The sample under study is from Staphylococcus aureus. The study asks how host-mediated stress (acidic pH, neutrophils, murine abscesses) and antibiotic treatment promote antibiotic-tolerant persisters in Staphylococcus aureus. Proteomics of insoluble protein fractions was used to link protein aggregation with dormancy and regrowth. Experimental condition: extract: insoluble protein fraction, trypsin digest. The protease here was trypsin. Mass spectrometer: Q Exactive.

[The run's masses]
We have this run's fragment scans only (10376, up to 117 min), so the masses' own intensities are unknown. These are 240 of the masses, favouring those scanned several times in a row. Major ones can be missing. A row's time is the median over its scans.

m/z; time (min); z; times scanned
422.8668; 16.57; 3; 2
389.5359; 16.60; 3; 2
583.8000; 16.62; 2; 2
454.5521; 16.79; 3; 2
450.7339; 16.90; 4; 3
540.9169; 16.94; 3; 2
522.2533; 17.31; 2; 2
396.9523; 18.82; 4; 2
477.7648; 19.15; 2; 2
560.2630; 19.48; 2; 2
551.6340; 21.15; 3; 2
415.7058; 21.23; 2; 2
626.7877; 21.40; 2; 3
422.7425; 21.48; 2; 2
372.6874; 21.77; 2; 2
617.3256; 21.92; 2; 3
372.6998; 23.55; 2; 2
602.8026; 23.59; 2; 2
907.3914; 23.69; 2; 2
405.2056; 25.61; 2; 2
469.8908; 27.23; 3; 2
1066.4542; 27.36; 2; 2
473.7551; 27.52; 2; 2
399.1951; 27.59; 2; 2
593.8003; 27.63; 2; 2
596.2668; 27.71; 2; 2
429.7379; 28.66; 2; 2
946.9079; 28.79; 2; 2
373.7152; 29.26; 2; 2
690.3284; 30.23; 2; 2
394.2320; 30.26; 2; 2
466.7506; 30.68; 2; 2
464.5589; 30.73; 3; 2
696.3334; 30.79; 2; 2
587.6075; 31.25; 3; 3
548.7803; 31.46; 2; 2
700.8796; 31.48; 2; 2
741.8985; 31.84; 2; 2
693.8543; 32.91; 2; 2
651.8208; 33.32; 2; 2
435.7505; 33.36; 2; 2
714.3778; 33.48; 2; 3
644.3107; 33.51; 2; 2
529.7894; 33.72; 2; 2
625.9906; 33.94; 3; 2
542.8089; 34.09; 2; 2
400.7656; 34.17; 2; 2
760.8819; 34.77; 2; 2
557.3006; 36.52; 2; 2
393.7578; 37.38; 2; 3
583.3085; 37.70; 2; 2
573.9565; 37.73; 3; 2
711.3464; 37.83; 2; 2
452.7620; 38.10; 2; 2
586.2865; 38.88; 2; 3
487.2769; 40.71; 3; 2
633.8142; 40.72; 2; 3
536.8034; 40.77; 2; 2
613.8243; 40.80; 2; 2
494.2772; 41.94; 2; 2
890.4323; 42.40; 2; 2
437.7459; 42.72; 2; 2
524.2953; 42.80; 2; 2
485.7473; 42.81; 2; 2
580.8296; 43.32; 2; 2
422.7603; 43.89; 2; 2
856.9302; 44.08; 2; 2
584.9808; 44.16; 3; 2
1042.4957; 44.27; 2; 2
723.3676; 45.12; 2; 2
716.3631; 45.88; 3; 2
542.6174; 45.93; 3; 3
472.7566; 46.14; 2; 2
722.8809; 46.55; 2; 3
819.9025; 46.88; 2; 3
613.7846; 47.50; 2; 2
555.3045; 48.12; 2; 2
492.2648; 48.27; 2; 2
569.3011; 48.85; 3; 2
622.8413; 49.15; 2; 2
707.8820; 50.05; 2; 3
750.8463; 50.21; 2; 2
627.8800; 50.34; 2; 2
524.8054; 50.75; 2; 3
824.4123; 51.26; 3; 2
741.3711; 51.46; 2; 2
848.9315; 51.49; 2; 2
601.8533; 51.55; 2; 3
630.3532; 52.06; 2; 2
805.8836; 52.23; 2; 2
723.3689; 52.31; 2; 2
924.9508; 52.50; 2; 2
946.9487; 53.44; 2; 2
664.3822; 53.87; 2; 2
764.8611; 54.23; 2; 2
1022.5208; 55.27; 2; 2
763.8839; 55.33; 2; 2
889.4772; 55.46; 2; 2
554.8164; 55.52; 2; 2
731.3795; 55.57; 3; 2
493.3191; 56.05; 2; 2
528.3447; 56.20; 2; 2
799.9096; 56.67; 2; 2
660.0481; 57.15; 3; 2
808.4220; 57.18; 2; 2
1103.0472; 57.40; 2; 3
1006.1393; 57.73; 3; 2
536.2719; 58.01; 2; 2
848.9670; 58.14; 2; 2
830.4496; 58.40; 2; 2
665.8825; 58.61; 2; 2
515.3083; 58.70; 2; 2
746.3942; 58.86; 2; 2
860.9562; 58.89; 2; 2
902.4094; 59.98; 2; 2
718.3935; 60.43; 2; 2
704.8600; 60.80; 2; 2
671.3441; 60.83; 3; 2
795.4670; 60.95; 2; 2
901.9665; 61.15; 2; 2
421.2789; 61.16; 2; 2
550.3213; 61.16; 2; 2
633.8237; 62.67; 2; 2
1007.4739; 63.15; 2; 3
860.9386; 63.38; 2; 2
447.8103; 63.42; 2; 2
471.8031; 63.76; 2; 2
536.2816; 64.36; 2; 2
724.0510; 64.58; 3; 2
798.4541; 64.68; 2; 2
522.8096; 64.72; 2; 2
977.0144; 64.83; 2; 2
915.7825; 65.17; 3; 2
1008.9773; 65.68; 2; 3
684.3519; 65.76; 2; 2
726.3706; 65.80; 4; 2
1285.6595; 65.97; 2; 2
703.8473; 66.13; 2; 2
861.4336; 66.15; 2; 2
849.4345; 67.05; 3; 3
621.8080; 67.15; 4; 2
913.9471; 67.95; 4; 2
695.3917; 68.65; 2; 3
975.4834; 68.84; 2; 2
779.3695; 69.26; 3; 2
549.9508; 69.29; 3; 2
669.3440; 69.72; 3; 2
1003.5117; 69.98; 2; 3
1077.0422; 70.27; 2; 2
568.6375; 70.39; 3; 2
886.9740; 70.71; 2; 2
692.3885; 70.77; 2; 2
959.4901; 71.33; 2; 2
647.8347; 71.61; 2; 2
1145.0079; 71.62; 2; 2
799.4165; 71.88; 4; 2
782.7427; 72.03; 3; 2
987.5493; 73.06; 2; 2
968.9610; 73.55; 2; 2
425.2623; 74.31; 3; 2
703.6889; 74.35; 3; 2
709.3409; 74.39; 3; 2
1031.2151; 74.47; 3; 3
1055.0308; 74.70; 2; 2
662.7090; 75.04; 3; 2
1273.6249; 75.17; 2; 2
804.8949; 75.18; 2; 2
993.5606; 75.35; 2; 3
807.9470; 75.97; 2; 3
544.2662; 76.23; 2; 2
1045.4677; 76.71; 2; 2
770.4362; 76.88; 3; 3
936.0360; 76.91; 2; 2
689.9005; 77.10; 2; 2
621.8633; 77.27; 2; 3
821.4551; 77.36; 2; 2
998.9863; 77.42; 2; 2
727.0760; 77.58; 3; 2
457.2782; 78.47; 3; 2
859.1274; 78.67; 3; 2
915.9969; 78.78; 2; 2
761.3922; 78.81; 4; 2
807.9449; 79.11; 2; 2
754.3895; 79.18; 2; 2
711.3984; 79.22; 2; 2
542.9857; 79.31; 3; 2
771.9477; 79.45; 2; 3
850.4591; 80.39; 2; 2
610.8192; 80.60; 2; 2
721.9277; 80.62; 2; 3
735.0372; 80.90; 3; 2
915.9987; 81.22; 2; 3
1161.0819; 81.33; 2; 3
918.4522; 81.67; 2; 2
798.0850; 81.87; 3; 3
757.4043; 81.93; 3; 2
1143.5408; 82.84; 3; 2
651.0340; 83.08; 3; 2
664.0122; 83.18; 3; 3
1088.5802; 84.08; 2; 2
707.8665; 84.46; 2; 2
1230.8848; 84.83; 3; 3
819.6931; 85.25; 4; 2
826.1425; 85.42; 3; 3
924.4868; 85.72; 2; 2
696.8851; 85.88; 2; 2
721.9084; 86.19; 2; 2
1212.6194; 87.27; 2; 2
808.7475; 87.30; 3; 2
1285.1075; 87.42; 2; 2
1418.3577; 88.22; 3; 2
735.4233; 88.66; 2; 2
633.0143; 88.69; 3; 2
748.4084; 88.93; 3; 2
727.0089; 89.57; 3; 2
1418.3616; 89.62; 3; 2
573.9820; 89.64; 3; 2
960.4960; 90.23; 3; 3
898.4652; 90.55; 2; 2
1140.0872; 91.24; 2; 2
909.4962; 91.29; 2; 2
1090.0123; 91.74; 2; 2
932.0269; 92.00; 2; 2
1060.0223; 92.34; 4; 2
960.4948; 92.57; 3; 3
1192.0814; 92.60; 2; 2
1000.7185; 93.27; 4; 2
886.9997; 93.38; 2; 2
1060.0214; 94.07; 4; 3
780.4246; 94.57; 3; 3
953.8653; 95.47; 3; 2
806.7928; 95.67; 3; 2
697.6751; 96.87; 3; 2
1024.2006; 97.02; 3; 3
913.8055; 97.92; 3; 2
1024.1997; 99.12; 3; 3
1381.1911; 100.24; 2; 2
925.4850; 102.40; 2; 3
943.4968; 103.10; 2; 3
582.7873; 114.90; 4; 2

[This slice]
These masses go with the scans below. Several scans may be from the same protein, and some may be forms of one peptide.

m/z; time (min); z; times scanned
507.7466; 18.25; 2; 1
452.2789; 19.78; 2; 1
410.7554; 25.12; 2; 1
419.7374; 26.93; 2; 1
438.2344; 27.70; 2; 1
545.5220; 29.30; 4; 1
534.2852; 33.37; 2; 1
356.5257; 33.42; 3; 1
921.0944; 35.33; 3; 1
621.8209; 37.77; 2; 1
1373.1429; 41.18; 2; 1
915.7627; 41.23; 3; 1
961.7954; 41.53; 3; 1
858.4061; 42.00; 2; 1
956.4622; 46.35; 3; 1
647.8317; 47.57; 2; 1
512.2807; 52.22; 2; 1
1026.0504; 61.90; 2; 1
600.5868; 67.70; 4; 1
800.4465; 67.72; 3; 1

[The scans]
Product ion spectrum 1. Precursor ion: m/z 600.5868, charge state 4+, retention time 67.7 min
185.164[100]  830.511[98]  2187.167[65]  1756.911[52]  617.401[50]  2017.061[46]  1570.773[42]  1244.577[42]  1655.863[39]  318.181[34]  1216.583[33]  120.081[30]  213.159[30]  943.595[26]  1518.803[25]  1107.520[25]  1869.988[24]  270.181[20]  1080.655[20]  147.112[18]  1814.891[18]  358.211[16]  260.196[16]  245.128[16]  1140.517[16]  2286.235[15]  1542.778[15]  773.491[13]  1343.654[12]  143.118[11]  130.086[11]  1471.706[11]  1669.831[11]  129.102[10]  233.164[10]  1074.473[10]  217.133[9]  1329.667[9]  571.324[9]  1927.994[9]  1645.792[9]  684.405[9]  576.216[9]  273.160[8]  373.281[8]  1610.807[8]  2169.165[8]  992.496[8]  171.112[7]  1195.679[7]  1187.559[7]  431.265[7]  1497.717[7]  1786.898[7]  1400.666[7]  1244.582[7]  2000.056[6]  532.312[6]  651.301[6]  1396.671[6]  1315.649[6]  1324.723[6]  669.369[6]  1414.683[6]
Candidate: IVGLFITHGHEDHIGGVPFLLK
Confidence: almost certain, 99%
Marked peaks: imm. F at 120.08, y1-H2O at 129.10, y1-NH3 at 130.09, int. GL-CO at 143.12, y1 at 147.11, int. GL at 171.11, a2 at 185.16, b2 at 213.16, int. PF-CO at 217.13, int. PF at 245.13, y2 at 260.20, b3 at 270.18, int. GLF at 318.18, int. PFL at 358.21, y3 at 373.28, int. GLFI at 431.27, y5 at 617.40, y7 at 773.49, y8 at 830.51, y9 at 943.60, y10 at 1080.66, y11 at 1195.68, y12 at 1324.72, y14 at 1518.80, y15 at 1655.86, y16 at 1756.91, y17 at 1869.99, y18 at 2017.06, y20-H2O at 2169.17, y20 at 2187.17, y21 at 2286.24

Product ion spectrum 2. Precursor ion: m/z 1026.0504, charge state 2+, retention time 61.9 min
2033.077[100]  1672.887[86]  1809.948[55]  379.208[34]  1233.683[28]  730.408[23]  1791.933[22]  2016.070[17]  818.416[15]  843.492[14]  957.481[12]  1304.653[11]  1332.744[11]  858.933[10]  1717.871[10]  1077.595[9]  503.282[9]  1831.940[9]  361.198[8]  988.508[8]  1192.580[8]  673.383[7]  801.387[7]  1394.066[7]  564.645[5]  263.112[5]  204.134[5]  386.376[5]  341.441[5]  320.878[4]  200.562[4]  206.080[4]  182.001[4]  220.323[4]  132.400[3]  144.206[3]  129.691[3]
Candidate: QLHPNEVGVYALGGLGEIGK
Confidence: almost certain, 99%
Marked peaks: y2 at 204.13, b3-H2O at 361.20, b3 at 379.21, y5 at 503.28, y7 at 673.38, y8 at 730.41, b7-NH3 at 801.39, b7 at 818.42, y9 at 843.49, b17-H2O++ at 858.93, b9-NH3 at 957.48, y11 at 1077.60, y13 at 1233.68, b12-NH3 at 1304.65, y14 at 1332.74, y17 at 1672.89, y18-H2O at 1791.93, y18 at 1809.95

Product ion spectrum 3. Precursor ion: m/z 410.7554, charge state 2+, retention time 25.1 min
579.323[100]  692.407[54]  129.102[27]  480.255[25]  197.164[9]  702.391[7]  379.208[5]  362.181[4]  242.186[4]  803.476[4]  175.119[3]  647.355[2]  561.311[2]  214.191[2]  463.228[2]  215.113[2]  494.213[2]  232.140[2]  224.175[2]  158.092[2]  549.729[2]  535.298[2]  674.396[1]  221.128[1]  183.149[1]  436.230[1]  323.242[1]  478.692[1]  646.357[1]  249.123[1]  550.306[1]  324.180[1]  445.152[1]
Candidate: KIVTFGR
Confidence: almost certain, 99%
Marked peaks: y1-NH3 at 158.09, y1 at 175.12, a2 at 214.19, y2-NH3 at 215.11, int. TF-CO at 221.13, b2-H2O at 224.18, y2 at 232.14, b2 at 242.19, int. TF at 249.12, b3-H2O at 323.24, y3-NH3 at 362.18, y3 at 379.21, y4-NH3 at 463.23, y4 at 480.26, y5-H2O at 561.31, y5 at 579.32, y6-H2O at 674.40, y6 at 692.41

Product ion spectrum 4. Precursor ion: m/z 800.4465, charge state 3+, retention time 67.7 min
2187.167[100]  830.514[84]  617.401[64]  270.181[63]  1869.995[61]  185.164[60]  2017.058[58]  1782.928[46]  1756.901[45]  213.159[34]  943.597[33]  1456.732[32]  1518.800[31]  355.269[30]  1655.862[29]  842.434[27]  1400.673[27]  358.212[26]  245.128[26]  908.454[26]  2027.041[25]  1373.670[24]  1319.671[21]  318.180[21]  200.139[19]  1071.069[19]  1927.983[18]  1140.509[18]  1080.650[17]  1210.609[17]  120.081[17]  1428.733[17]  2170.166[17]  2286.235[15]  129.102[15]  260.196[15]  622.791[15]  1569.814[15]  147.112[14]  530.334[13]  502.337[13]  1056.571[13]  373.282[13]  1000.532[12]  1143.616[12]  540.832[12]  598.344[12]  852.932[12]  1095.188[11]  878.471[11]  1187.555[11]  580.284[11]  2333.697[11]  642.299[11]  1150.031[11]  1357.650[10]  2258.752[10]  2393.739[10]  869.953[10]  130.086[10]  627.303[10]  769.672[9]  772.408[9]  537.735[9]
Same neutral mass as scan 1, at another charge and at about the same time. The peaks in common include scan 1's y10, y14, y15, y16, y17, y18, y20 and y21.
Candidate: IVGLFITHGHEDHIGGVPFLLK
Confidence: almost certain, 99%
Marked peaks: imm. F at 120.08, y1-H2O at 129.10, y1-NH3 at 130.09, y1 at 147.11, a2 at 185.16, b2 at 213.16, int. PF at 245.13, y2 at 260.20, b3 at 270.18, int. GLF at 318.18, y3-H2O at 355.27, int. PFL at 358.21, y3 at 373.28, y4-H2O at 502.34, b5 at 530.33, y10++ at 540.83, y11++ at 598.34, y5 at 617.40, y8 at 830.51, b16++ at 842.43, y16-H2O++ at 869.95, y9 at 943.60, y19-H2O++ at 1056.57, y10 at 1080.65, y21++ at 1143.62, b12 at 1319.67, a13 at 1428.73, b13 at 1456.73, y14 at 1518.80, b14 at 1569.81, y15 at 1655.86, y16 at 1756.90, b17 at 1782.93, y17 at 1870.00, y18 at 2017.06, b19 at 2027.04, y20 at 2187.17, y21 at 2286.24

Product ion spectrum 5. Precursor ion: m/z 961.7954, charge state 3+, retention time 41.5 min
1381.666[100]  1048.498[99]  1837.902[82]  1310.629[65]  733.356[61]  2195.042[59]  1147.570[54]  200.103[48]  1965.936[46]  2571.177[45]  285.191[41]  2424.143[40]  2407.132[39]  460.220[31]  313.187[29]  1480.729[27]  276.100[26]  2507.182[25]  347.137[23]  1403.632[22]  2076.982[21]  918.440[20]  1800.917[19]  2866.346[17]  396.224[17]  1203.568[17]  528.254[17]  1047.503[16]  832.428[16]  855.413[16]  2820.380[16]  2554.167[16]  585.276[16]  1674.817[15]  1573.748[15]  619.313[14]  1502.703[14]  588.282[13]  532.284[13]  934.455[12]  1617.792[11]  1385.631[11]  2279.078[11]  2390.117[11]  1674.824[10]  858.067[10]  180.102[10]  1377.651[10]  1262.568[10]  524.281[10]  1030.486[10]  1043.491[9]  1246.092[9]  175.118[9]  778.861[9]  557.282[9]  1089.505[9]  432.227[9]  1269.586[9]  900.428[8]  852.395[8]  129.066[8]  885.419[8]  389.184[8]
Candidate: AGAIM[Oxidation]QTTQGAYGHVAYVESVNSNGSVR
Confidence: almost certain, 99%
Marked peaks: b2 at 129.07, y1 at 175.12, b3 at 200.10, int. M[Oxidation]Q at 276.10, a4 at 285.19, b4 at 313.19, int. IM[Oxidation]Q at 389.18, b5-CH4SO at 396.22, a5 at 432.23, b5 at 460.22, b6-CH4SO at 524.28, y5 at 532.28, b6 at 588.28, y6 at 619.31, y7 at 733.36, b16-NH3++ at 778.86, y8 at 832.43, b9-H2O at 900.43, b9 at 918.44, y10-H2O at 1030.49, y20++ at 1047.50, y10 at 1048.50, y21-NH3++ at 1089.51, y11 at 1147.57, y23-H2O++ at 1203.57, y12 at 1310.63, y13 at 1381.67, b14-H2O at 1385.63, b14 at 1403.63, y14 at 1480.73, b15 at 1502.70, b16 at 1573.75, y15 at 1617.79, y16 at 1674.82, y19 at 1965.94, y20-NH3 at 2076.98, y21 at 2195.04, y22-NH3 at 2279.08, y23-NH3 at 2407.13, y23 at 2424.14, y24-CH4SO at 2507.18, y24-NH3 at 2554.17, y24 at 2571.18

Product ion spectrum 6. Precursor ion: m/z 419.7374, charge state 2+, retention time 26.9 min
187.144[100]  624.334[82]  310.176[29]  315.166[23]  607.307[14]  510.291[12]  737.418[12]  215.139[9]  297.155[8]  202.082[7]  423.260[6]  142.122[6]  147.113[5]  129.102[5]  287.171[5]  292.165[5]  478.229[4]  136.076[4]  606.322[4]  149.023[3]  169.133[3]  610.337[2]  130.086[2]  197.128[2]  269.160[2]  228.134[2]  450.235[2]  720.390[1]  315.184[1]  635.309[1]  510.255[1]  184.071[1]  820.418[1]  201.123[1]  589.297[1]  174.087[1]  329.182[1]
Candidate: TINSLYK
Confidence: almost certain, 99%
Marked peaks: y1-H2O at 129.10, y1-NH3 at 130.09, imm. Y at 136.08, y1 at 147.11, int. NS-CO at 174.09, int. NS-H2O at 184.07, a2 at 187.14, b2-H2O at 197.13, int. SL at 201.12, int. NS at 202.08, b2 at 215.14, int. IN at 228.13, y2-H2O at 292.17, int. INS-H2O at 297.16, y2 at 310.18, int. INS at 315.17, b3 at 329.18, y3 at 423.26, int. NSLY at 478.23, y4 at 510.29, y5-H2O at 606.32, y5-NH3 at 607.31, y5 at 624.33, y6-NH3 at 720.39, y6 at 737.42

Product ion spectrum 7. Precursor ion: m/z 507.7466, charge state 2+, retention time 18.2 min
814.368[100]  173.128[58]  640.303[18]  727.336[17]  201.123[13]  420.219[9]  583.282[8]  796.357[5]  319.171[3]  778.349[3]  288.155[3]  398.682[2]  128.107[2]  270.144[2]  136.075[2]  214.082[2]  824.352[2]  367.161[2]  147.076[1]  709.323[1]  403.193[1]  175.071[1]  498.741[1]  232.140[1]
Candidate: SISSGYTSGR
Confidence: almost certain, 99%
Marked peaks: imm. Y at 136.08, int. SS-CO at 147.08, a2 at 173.13, int. SS at 175.07, b2 at 201.12, y2 at 232.14, b3-H2O at 270.14, b3 at 288.16, y3 at 319.17, y8-H2O++ at 398.68, y4-NH3 at 403.19, y4 at 420.22, p-H2O++ at 498.74, y5 at 583.28, y6 at 640.30, y7-H2O at 709.32, y7 at 727.34, y8-H2O at 796.36, y8 at 814.37

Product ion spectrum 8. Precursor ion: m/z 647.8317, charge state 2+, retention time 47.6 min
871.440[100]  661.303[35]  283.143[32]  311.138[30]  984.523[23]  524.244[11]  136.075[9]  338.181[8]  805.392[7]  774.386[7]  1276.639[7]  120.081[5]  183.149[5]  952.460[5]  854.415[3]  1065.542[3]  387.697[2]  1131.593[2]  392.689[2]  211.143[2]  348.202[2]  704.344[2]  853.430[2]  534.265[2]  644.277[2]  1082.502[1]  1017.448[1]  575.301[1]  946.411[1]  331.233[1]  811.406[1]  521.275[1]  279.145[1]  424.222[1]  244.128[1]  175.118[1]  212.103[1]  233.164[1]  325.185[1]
Candidate: YFLPIHGEYR
Confidence: almost certain, 99%
Marked peaks: imm. F at 120.08, imm. Y at 136.08, y1 at 175.12, int. LP-CO at 183.15, int. LP at 211.14, a2 at 283.14, b2 at 311.14, y2 at 338.18, int. PIH at 348.20, y6++ at 387.70, b3 at 424.22, b4 at 521.28, y4 at 524.24, int. PIHGE at 534.27, y5-NH3 at 644.28, y5 at 661.30, y6 at 774.39, y7-H2O at 853.43, y7-NH3 at 854.42, y7 at 871.44, y8 at 984.52, y9 at 1131.59

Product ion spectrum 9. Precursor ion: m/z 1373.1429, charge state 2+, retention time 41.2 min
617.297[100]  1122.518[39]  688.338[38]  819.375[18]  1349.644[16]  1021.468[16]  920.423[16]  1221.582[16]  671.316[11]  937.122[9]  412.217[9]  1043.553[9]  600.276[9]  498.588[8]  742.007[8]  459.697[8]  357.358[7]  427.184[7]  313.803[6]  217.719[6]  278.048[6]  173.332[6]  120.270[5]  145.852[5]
Candidate: TGGLGASYSTSSNNVQVTTTMAPSSNGR
Confidence: highly likely, 90%
Marked peaks: y6-NH3 at 600.28, y6 at 617.30, y7 at 688.34, y8 at 819.38, y9 at 920.42, y10 at 1021.47, y11 at 1122.52, y12 at 1221.58, y13 at 1349.64

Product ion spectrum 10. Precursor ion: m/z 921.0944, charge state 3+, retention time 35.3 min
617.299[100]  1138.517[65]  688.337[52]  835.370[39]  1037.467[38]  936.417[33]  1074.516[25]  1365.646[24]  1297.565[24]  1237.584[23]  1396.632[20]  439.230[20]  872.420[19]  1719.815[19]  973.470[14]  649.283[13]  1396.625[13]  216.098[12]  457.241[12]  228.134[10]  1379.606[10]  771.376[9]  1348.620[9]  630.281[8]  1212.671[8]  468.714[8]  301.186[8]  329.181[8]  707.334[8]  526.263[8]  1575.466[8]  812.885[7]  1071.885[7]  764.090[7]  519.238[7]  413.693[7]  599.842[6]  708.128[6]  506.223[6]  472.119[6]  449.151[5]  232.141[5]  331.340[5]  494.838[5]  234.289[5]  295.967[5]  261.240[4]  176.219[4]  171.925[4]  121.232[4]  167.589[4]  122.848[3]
Relative to scan 9, this peptide measures about 15.99 Da heavier. The peaks in common include scan 9's y6 and y7. Moved by the same mass: scan 9's y8 to 835.37, y9 to 936.42, y10 to 1037.47, y11 to 1138.52, y12 to 1237.58.
Candidate: TGGLGASYSTSSNNVQVTTTM[Oxidation]APSSNGR
Confidence: almost certain, 99%
Marked peaks: b3 at 216.10, int. VQ at 228.13, y2 at 232.14, a4 at 301.19, b4 at 329.18, b6-H2O at 439.23, b6 at 457.24, y9++ at 468.71, y10++ at 519.24, b7-H2O at 526.26, y6 at 617.30, y7 at 688.34, b8 at 707.33, y8-CH4SO at 771.38, y8 at 835.37, y9-CH4SO at 872.42, y9 at 936.42, y10-CH4SO at 973.47, y10 at 1037.47, y11-CH4SO at 1074.52, y11 at 1138.52, y12 at 1237.58, b14 at 1297.57, y13-NH3 at 1348.62, y13 at 1365.65, b15-NH3 at 1379.61, b15 at 1396.63

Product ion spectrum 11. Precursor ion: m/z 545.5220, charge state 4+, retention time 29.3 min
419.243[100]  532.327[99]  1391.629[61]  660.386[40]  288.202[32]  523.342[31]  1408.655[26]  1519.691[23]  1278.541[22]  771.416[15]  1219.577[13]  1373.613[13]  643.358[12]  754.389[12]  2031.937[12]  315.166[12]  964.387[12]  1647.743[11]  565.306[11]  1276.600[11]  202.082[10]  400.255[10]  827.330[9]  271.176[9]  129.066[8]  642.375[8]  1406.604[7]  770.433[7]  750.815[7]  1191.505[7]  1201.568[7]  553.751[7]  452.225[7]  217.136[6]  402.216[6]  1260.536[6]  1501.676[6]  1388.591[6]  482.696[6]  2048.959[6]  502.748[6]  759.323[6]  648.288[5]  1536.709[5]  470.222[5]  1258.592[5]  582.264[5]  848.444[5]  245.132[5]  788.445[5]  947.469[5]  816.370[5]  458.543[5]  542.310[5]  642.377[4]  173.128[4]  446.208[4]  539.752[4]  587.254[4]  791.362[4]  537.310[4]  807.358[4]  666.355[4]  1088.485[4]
Candidate: ISNIHTSGHGSQGDQQLMLR
Confidence: almost certain, 99%
Marked peaks: a2 at 173.13, int. SN at 202.08, int. LM-CO at 217.14, int. LM at 245.13, y2-NH3 at 271.18, y2 at 288.20, b3 at 315.17, y3-NH3 at 402.22, y3 at 419.24, int. SNIH at 452.23, b10++ at 502.75, y4 at 532.33, a5 at 537.31, b5 at 565.31, y5-NH3 at 643.36, y5 at 660.39, b6 at 666.36, y6-NH3 at 771.42, y6 at 788.45, b9 at 947.47, b12-H2O at 1201.57, b12 at 1219.58, b13-H2O at 1258.59, b13 at 1276.60, b14-H2O at 1373.61, b14 at 1391.63, b15-H2O at 1501.68, b15 at 1519.69, b16 at 1647.74, y19-NH3 at 2048.96

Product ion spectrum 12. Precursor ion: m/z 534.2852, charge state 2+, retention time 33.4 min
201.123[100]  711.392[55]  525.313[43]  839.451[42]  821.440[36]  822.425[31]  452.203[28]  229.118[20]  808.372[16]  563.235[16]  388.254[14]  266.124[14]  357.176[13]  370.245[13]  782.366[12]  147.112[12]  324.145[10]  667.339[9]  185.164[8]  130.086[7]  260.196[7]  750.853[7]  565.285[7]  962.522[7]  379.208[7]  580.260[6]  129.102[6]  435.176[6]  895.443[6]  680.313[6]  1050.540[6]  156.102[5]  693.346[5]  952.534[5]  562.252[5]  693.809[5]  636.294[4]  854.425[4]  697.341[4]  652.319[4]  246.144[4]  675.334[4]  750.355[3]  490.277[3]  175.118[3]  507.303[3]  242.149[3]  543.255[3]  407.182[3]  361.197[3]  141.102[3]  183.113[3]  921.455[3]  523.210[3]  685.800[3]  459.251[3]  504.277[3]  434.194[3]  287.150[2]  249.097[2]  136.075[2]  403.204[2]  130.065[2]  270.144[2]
Candidate: DIQWHQIK
Confidence: almost certain, 99%
Marked peaks: y1-H2O at 129.10, y1-NH3 at 130.09, y1 at 147.11, a2 at 201.12, b2 at 229.12, int. IQ at 242.15, y2 at 260.20, int. HQ at 266.12, int. WH at 324.15, b3 at 357.18, y3-H2O at 370.25, int. HQI at 379.21, y3 at 388.25, int. QWH at 452.20, y4-H2O at 507.30, y4 at 525.31, b4 at 543.26, int. IQWH at 565.29, int. QWHQ at 580.26, a5 at 652.32, b5 at 680.31, y5 at 711.39, b6 at 808.37, y6-NH3 at 822.43, y6 at 839.45, b7 at 921.46, y7 at 952.53

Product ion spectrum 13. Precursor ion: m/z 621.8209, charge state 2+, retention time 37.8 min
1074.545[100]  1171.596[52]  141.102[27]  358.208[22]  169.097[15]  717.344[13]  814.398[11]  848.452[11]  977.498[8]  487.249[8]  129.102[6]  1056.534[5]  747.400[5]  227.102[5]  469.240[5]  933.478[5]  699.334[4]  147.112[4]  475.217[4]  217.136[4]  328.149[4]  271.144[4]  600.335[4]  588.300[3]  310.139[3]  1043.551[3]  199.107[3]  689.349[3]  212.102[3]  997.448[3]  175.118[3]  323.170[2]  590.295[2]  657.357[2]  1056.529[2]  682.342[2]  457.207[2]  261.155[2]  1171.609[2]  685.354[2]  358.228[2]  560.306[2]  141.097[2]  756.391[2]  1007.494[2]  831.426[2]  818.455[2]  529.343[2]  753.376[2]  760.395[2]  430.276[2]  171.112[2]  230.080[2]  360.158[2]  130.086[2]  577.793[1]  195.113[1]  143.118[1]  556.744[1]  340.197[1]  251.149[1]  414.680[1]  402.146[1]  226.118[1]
Candidate: APPETFIEPNK
Confidence: almost certain, 99%
Marked peaks: y1-H2O at 129.10, y1-NH3 at 130.09, a2 at 141.10, y1 at 147.11, b2 at 169.10, int. PP at 195.11, int. PE-CO at 199.11, int. PN at 212.10, int. PE at 227.10, y2 at 261.16, int. PET-H2O at 310.14, int. PET at 328.15, y3-H2O at 340.20, y3 at 358.21, y4-H2O at 469.24, int. PETF at 475.22, y4 at 487.25, y10-NH3++ at 577.79, int. PETFI at 588.30, y5 at 600.34, int. PPETFI at 685.35, int. PETFIE at 717.34, y6 at 747.40, b7 at 756.39, y7-NH3 at 831.43, y7 at 848.45, y8 at 977.50, y9-H2O at 1056.53, y9 at 1074.55, y10 at 1171.60

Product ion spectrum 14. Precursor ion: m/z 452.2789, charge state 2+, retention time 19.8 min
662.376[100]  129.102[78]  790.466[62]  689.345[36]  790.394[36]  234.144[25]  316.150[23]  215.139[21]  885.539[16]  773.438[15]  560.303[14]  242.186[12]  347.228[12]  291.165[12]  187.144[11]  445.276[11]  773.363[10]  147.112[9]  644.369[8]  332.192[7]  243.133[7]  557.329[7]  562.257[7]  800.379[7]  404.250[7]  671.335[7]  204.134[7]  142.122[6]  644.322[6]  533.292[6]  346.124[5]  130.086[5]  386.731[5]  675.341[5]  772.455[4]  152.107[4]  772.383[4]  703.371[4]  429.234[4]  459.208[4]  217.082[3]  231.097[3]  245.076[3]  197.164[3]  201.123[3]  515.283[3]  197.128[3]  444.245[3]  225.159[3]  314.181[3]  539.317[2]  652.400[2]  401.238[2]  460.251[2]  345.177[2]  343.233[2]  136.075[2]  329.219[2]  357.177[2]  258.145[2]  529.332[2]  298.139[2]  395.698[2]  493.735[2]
Candidate: IKTDVISK
Confidence: almost certain, 99%
Marked peaks: y1-H2O at 129.10, y1-NH3 at 130.09, y1 at 147.11, int. IS at 201.12, y4-NH3++ at 215.14, int. TD at 217.08, b2-NH3 at 225.16, y2 at 234.14, b2 at 242.19, int. TDV-H2O at 298.14, int. TDV at 316.15, y3-H2O at 329.22, b3 at 343.23, int. KTD at 345.18, y3 at 347.23, y7-H2O++ at 386.73, int. TDVI at 429.23, int. KTDV at 444.25, a5 at 529.33, b5-H2O at 539.32, b5 at 557.33, b6-H2O at 652.40, y6 at 662.38, y7-H2O at 772.46, y7-NH3 at 773.44, y7 at 790.47
Looks chimeric with: LTEDIQGK (2+), giving y2 at 204.13, y3 at 332.19, y4 at 445.28, b4 at 459.21, y5 at 560.30, y6 at 689.35, y7 at 790.39

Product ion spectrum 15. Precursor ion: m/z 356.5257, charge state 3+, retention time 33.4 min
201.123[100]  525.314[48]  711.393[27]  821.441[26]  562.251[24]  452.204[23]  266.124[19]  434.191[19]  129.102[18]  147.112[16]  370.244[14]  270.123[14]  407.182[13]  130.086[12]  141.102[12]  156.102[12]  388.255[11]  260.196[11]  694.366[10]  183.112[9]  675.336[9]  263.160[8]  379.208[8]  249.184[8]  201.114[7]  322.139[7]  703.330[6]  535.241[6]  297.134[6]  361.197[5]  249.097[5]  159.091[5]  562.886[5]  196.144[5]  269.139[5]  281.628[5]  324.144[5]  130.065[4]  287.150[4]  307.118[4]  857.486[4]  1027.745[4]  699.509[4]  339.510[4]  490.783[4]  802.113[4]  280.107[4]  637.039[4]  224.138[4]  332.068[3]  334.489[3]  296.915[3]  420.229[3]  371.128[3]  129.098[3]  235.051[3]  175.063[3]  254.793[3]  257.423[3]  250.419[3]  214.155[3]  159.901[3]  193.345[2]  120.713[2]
Same neutral mass as scan 12, in a different charge state and at about the same time. Shared peaks include that scan's y1, y2, y3, y4 and y5.
Candidate: DIQWHQIK
Confidence: almost certain, 99%
Marked peaks: y1-H2O at 129.10, y1-NH3 at 130.09, y1 at 147.11, imm. W at 159.09, a2 at 201.12, y2 at 260.20, y4++ at 263.16, y3-H2O at 370.24, int. HQI at 379.21, y3 at 388.26, y6++ at 420.23, int. QWH at 452.20, y4 at 525.31, y5-NH3 at 694.37, y5 at 711.39

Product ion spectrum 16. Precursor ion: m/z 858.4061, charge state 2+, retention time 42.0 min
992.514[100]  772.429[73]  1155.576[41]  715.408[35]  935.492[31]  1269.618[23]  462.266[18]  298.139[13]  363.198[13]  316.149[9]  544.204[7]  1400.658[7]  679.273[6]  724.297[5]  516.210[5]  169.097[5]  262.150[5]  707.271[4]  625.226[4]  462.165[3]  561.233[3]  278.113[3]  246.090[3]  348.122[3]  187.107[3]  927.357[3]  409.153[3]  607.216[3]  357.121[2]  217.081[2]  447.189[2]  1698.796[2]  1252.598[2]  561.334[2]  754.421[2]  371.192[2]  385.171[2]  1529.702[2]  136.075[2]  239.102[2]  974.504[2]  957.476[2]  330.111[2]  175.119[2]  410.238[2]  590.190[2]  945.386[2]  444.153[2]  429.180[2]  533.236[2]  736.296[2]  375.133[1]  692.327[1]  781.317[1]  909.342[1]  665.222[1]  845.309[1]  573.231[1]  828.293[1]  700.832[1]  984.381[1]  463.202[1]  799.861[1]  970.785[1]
Candidate: VSEMNYGYGPGVVTSR
Confidence: almost certain, 99%
Marked peaks: imm. Y at 136.08, b2-H2O at 169.10, y1 at 175.12, b2 at 187.11, int. SE at 217.08, int. MN at 246.09, y2 at 262.15, int. NY at 278.11, b3-H2O at 298.14, b3 at 316.15, int. SEM-H2O at 330.11, int. SEM at 348.12, int. EMN-H2O at 357.12, y3 at 363.20, int. EMN at 375.13, int. MNY at 409.15, b4-H2O at 429.18, b4 at 447.19, int. SEMN at 462.17, y4 at 462.27, a5 at 533.24, b5-NH3 at 544.20, b5 at 561.23, y5 at 561.33, y13++ at 700.83, b6-NH3 at 707.27, y7 at 715.41, b6 at 724.30, y8-H2O at 754.42, y8 at 772.43, b7 at 781.32, y15-H2O++ at 799.86, b8-NH3 at 927.36, y9 at 935.49, y10-H2O at 974.50, b9-NH3 at 984.38, y10 at 992.51, y11 at 1155.58, y12-NH3 at 1252.60, y12 at 1269.62, y13 at 1400.66, y14 at 1529.70

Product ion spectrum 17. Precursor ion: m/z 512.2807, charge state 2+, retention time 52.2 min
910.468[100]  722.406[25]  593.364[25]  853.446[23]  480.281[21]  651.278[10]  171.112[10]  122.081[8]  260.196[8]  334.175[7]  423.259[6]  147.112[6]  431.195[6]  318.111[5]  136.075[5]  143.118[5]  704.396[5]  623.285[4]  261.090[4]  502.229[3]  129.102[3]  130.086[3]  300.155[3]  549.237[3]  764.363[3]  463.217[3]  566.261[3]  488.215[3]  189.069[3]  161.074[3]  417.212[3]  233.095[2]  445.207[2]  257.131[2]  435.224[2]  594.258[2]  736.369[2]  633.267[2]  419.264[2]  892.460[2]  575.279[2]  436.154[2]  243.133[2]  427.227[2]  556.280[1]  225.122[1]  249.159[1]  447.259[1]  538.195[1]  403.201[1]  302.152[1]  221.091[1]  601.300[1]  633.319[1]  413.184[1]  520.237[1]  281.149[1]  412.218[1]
Candidate: IGMELGYIK
Confidence: almost certain, 99%
Marked peaks: y1-H2O at 129.10, y1-NH3 at 130.09, imm. Y at 136.08, a2 at 143.12, y1 at 147.11, int. GM-CO at 161.07, b2 at 171.11, int. GM at 189.07, int. GY at 221.09, int. EL-H2O at 225.12, int. ME-CO at 233.10, int. EL at 243.13, y2 at 260.20, int. ME at 261.09, int. ELG at 300.16, b3 at 302.15, int. GME at 318.11, int. LGY at 334.18, a4 at 403.20, b4-H2O at 413.18, y3 at 423.26, y7++ at 427.23, b4 at 431.20, int. LGYI at 447.26, int. ELGY at 463.22, y4 at 480.28, y5 at 593.36, b6 at 601.30, y6-H2O at 704.40, y6 at 722.41, a7 at 736.37, b7 at 764.36, y7 at 853.45, y8-H2O at 892.46, y8 at 910.47

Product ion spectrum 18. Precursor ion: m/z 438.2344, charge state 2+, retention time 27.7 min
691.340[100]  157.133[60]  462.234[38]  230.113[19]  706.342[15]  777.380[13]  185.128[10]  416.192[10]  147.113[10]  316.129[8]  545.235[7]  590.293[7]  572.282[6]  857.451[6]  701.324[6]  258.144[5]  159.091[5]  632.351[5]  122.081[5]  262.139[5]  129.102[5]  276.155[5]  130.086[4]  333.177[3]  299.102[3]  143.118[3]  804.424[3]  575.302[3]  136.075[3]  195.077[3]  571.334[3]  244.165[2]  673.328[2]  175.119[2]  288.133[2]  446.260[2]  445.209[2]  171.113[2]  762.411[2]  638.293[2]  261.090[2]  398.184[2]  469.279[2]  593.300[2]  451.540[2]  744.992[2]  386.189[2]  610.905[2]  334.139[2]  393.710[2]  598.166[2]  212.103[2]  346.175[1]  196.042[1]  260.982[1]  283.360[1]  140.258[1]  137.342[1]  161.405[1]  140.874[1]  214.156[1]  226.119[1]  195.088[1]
Candidate: AITQWEK
Confidence: almost certain, 99%
Marked peaks: y1-H2O at 129.10, y1-NH3 at 130.09, y1 at 147.11, a2 at 157.13, imm. W at 159.09, b2 at 185.13, int. TQ-H2O at 212.10, int. TQ at 230.11, y2-H2O at 258.14, y2 at 276.16, int. WE-CO at 288.13, int. WE at 316.13, y5++ at 346.18, y6-H2O++ at 393.71, int. TQW-H2O at 398.18, int. TQW at 416.19, y3-NH3 at 445.21, y3 at 462.23, int. TQWE at 545.24, y4-H2O at 572.28, y4 at 590.29, y5-H2O at 673.33, y5 at 691.34, y6 at 804.42

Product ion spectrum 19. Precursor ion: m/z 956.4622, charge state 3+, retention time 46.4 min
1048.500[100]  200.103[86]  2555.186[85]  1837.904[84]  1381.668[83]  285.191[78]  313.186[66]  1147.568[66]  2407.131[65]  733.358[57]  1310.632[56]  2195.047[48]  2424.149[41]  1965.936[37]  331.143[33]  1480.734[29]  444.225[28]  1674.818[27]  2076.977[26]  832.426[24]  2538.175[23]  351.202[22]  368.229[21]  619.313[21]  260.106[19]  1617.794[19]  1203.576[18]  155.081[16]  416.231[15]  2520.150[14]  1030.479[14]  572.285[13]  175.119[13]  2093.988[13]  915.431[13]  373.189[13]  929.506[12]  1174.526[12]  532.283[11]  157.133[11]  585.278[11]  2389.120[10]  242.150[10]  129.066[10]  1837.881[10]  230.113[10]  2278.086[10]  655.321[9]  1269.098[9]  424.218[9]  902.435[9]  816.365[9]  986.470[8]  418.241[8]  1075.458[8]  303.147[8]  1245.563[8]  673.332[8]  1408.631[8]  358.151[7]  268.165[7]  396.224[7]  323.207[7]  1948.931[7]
Against scan 5, this peptide measures about 16.00 Da lighter. The peaks in common include that scan's y12, y13, y14, y15, y16, y19, y21 and y23. Moved by the same mass: scan 5's b5 to 444.23, b6 to 572.29, b9 to 902.44, y24 to 2555.19.
Candidate: AGAIMQTTQGAYGHVAYVESVNSNGSVR
Confidence: almost certain, 99%
Marked peaks: b2 at 129.07, y1 at 175.12, b3 at 200.10, int. QT at 230.11, int. GAI at 242.15, int. MQ at 260.11, a4 at 285.19, b4 at 313.19, int. YGH at 358.15, int. IMQ at 373.19, a5 at 416.23, y4 at 418.24, b5 at 444.23, y5 at 532.28, b6 at 572.29, y6 at 619.31, b7-H2O at 655.32, b7 at 673.33, y7 at 733.36, y8 at 832.43, b9 at 902.44, y10 at 1048.50, y11 at 1147.57, y23-H2O++ at 1203.58, b25-NH3++ at 1245.56, y24-H2O++ at 1269.10, y12 at 1310.63, y13 at 1381.67, y14 at 1480.73, y15 at 1617.79, y16 at 1674.82, y17 at 1837.88, b19 at 1948.93, y19 at 1965.94, y20-NH3 at 2076.98, y20 at 2093.99, y21 at 2195.05, y22-H2O at 2278.09, y23-NH3 at 2407.13, y23 at 2424.15, y24-NH3 at 2538.18, y24 at 2555.19

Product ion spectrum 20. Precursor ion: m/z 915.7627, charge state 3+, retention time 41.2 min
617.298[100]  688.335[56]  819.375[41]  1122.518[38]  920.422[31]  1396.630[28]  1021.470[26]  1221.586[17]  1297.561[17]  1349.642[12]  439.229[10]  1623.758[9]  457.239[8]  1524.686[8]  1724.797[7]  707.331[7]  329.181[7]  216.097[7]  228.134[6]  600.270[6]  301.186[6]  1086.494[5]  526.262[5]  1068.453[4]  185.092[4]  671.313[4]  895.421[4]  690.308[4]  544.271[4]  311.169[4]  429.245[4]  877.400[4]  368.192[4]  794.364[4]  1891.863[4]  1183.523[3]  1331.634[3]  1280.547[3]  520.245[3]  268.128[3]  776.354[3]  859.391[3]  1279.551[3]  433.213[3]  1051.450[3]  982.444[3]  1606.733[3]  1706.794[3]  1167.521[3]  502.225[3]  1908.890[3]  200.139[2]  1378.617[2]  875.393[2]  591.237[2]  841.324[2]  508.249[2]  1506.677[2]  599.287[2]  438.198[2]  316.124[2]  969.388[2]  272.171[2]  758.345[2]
Same neutral mass as scan 9, at another charge and at about the same time. The peaks in common include scan 9's y6, y7, y8, y9, y10, y11, y12 and y13.
Candidate: TGGLGASYSTSSNNVQVTTTMAPSSNGR
Confidence: almost certain, 99%
Marked peaks: int. PS at 185.09, int. VQ-CO at 200.14, b3 at 216.10, int. VQ at 228.13, a4 at 301.19, b4-H2O at 311.17, int. SNN at 316.12, b4 at 329.18, b5-H2O at 368.19, a6 at 429.25, y4 at 433.21, b6-H2O at 439.23, b6 at 457.24, y5 at 520.25, b7-H2O at 526.26, b7 at 544.27, y6-H2O at 599.29, y6-NH3 at 600.27, y6 at 617.30, y7-NH3 at 671.31, y7 at 688.34, b8 at 707.33, b9-H2O at 776.35, b9 at 794.36, y8 at 819.38, b10-H2O at 877.40, b10 at 895.42, y9 at 920.42, b11 at 982.44, y10 at 1021.47, y11 at 1122.52, b13 at 1183.52, y12 at 1221.59, b14-H2O at 1279.55, b14-H2O M+1 at 1280.55, b14 at 1297.56, y13-H2O at 1331.63, y13 at 1349.64, b15-H2O at 1378.62, b15 at 1396.63, b16-H2O at 1506.68, b16 at 1524.69, b17-NH3 at 1606.73, b17 at 1623.76, b18-H2O at 1706.79, b18 at 1724.80, b20-H2O at 1908.89

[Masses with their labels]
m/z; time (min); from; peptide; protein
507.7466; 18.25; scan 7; SISSGYTSGR; ssaA2
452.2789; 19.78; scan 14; IKTDVISK; rnj1
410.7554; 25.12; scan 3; KIVTFGR; rnj1
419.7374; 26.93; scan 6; TINSLYK; rnj1
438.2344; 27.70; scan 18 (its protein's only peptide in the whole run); AITQWEK; DUF2294 domain-containing protein (A0A641AB48) (rests on one peptide)
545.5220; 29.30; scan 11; ISNIHTSGHGSQGDQQLMLR; rnj1
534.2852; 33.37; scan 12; DIQWHQIK; rnj1
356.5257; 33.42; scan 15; DIQWHQIK; rnj1
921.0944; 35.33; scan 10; TGGLGASYSTSSNNVQVTTTM[Oxidation]APSSNGR; ssaA2
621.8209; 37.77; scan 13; APPETFIEPNK; rnj1
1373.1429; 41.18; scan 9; TGGLGASYSTSSNNVQVTTTMAPSSNGR; ssaA2
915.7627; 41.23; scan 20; TGGLGASYSTSSNNVQVTTTMAPSSNGR; ssaA2
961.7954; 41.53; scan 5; AGAIM[Oxidation]QTTQGAYGHVAYVESVNSNGSVR; ssaA2
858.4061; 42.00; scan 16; VSEMNYGYGPGVVTSR; ssaA2
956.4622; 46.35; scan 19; AGAIMQTTQGAYGHVAYVESVNSNGSVR; ssaA2
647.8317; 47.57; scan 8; YFLPIHGEYR; rnj1
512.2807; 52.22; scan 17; IGMELGYIK; rnj1
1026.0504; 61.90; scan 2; QLHPNEVGVYALGGLGEIGK; rnj1
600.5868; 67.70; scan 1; IVGLFITHGHEDHIGGVPFLLK; rnj1
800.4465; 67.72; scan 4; IVGLFITHGHEDHIGGVPFLLK; rnj1

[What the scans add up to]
- Scans 1, 2, 3, 4, 6, 8, 11, 12, 13, 14, 15 and 17: 10 peptides of Ribonuclease J 1 (rnj1, Q99V09). These scans cover residues 3-22, 67-88, 251-257, 265-284, 344-350, 360-379, 385-394, 508-515 and 521-528 of its 565 residues.
- Scans 5, 7, 9, 10, 16, 19 and 20: 4 peptides of Staphylococcal secretory antigen ssaA2 (ssaA2, Q99RX4). These scans cover residues 126-163 and 210-253 of its 267 residues.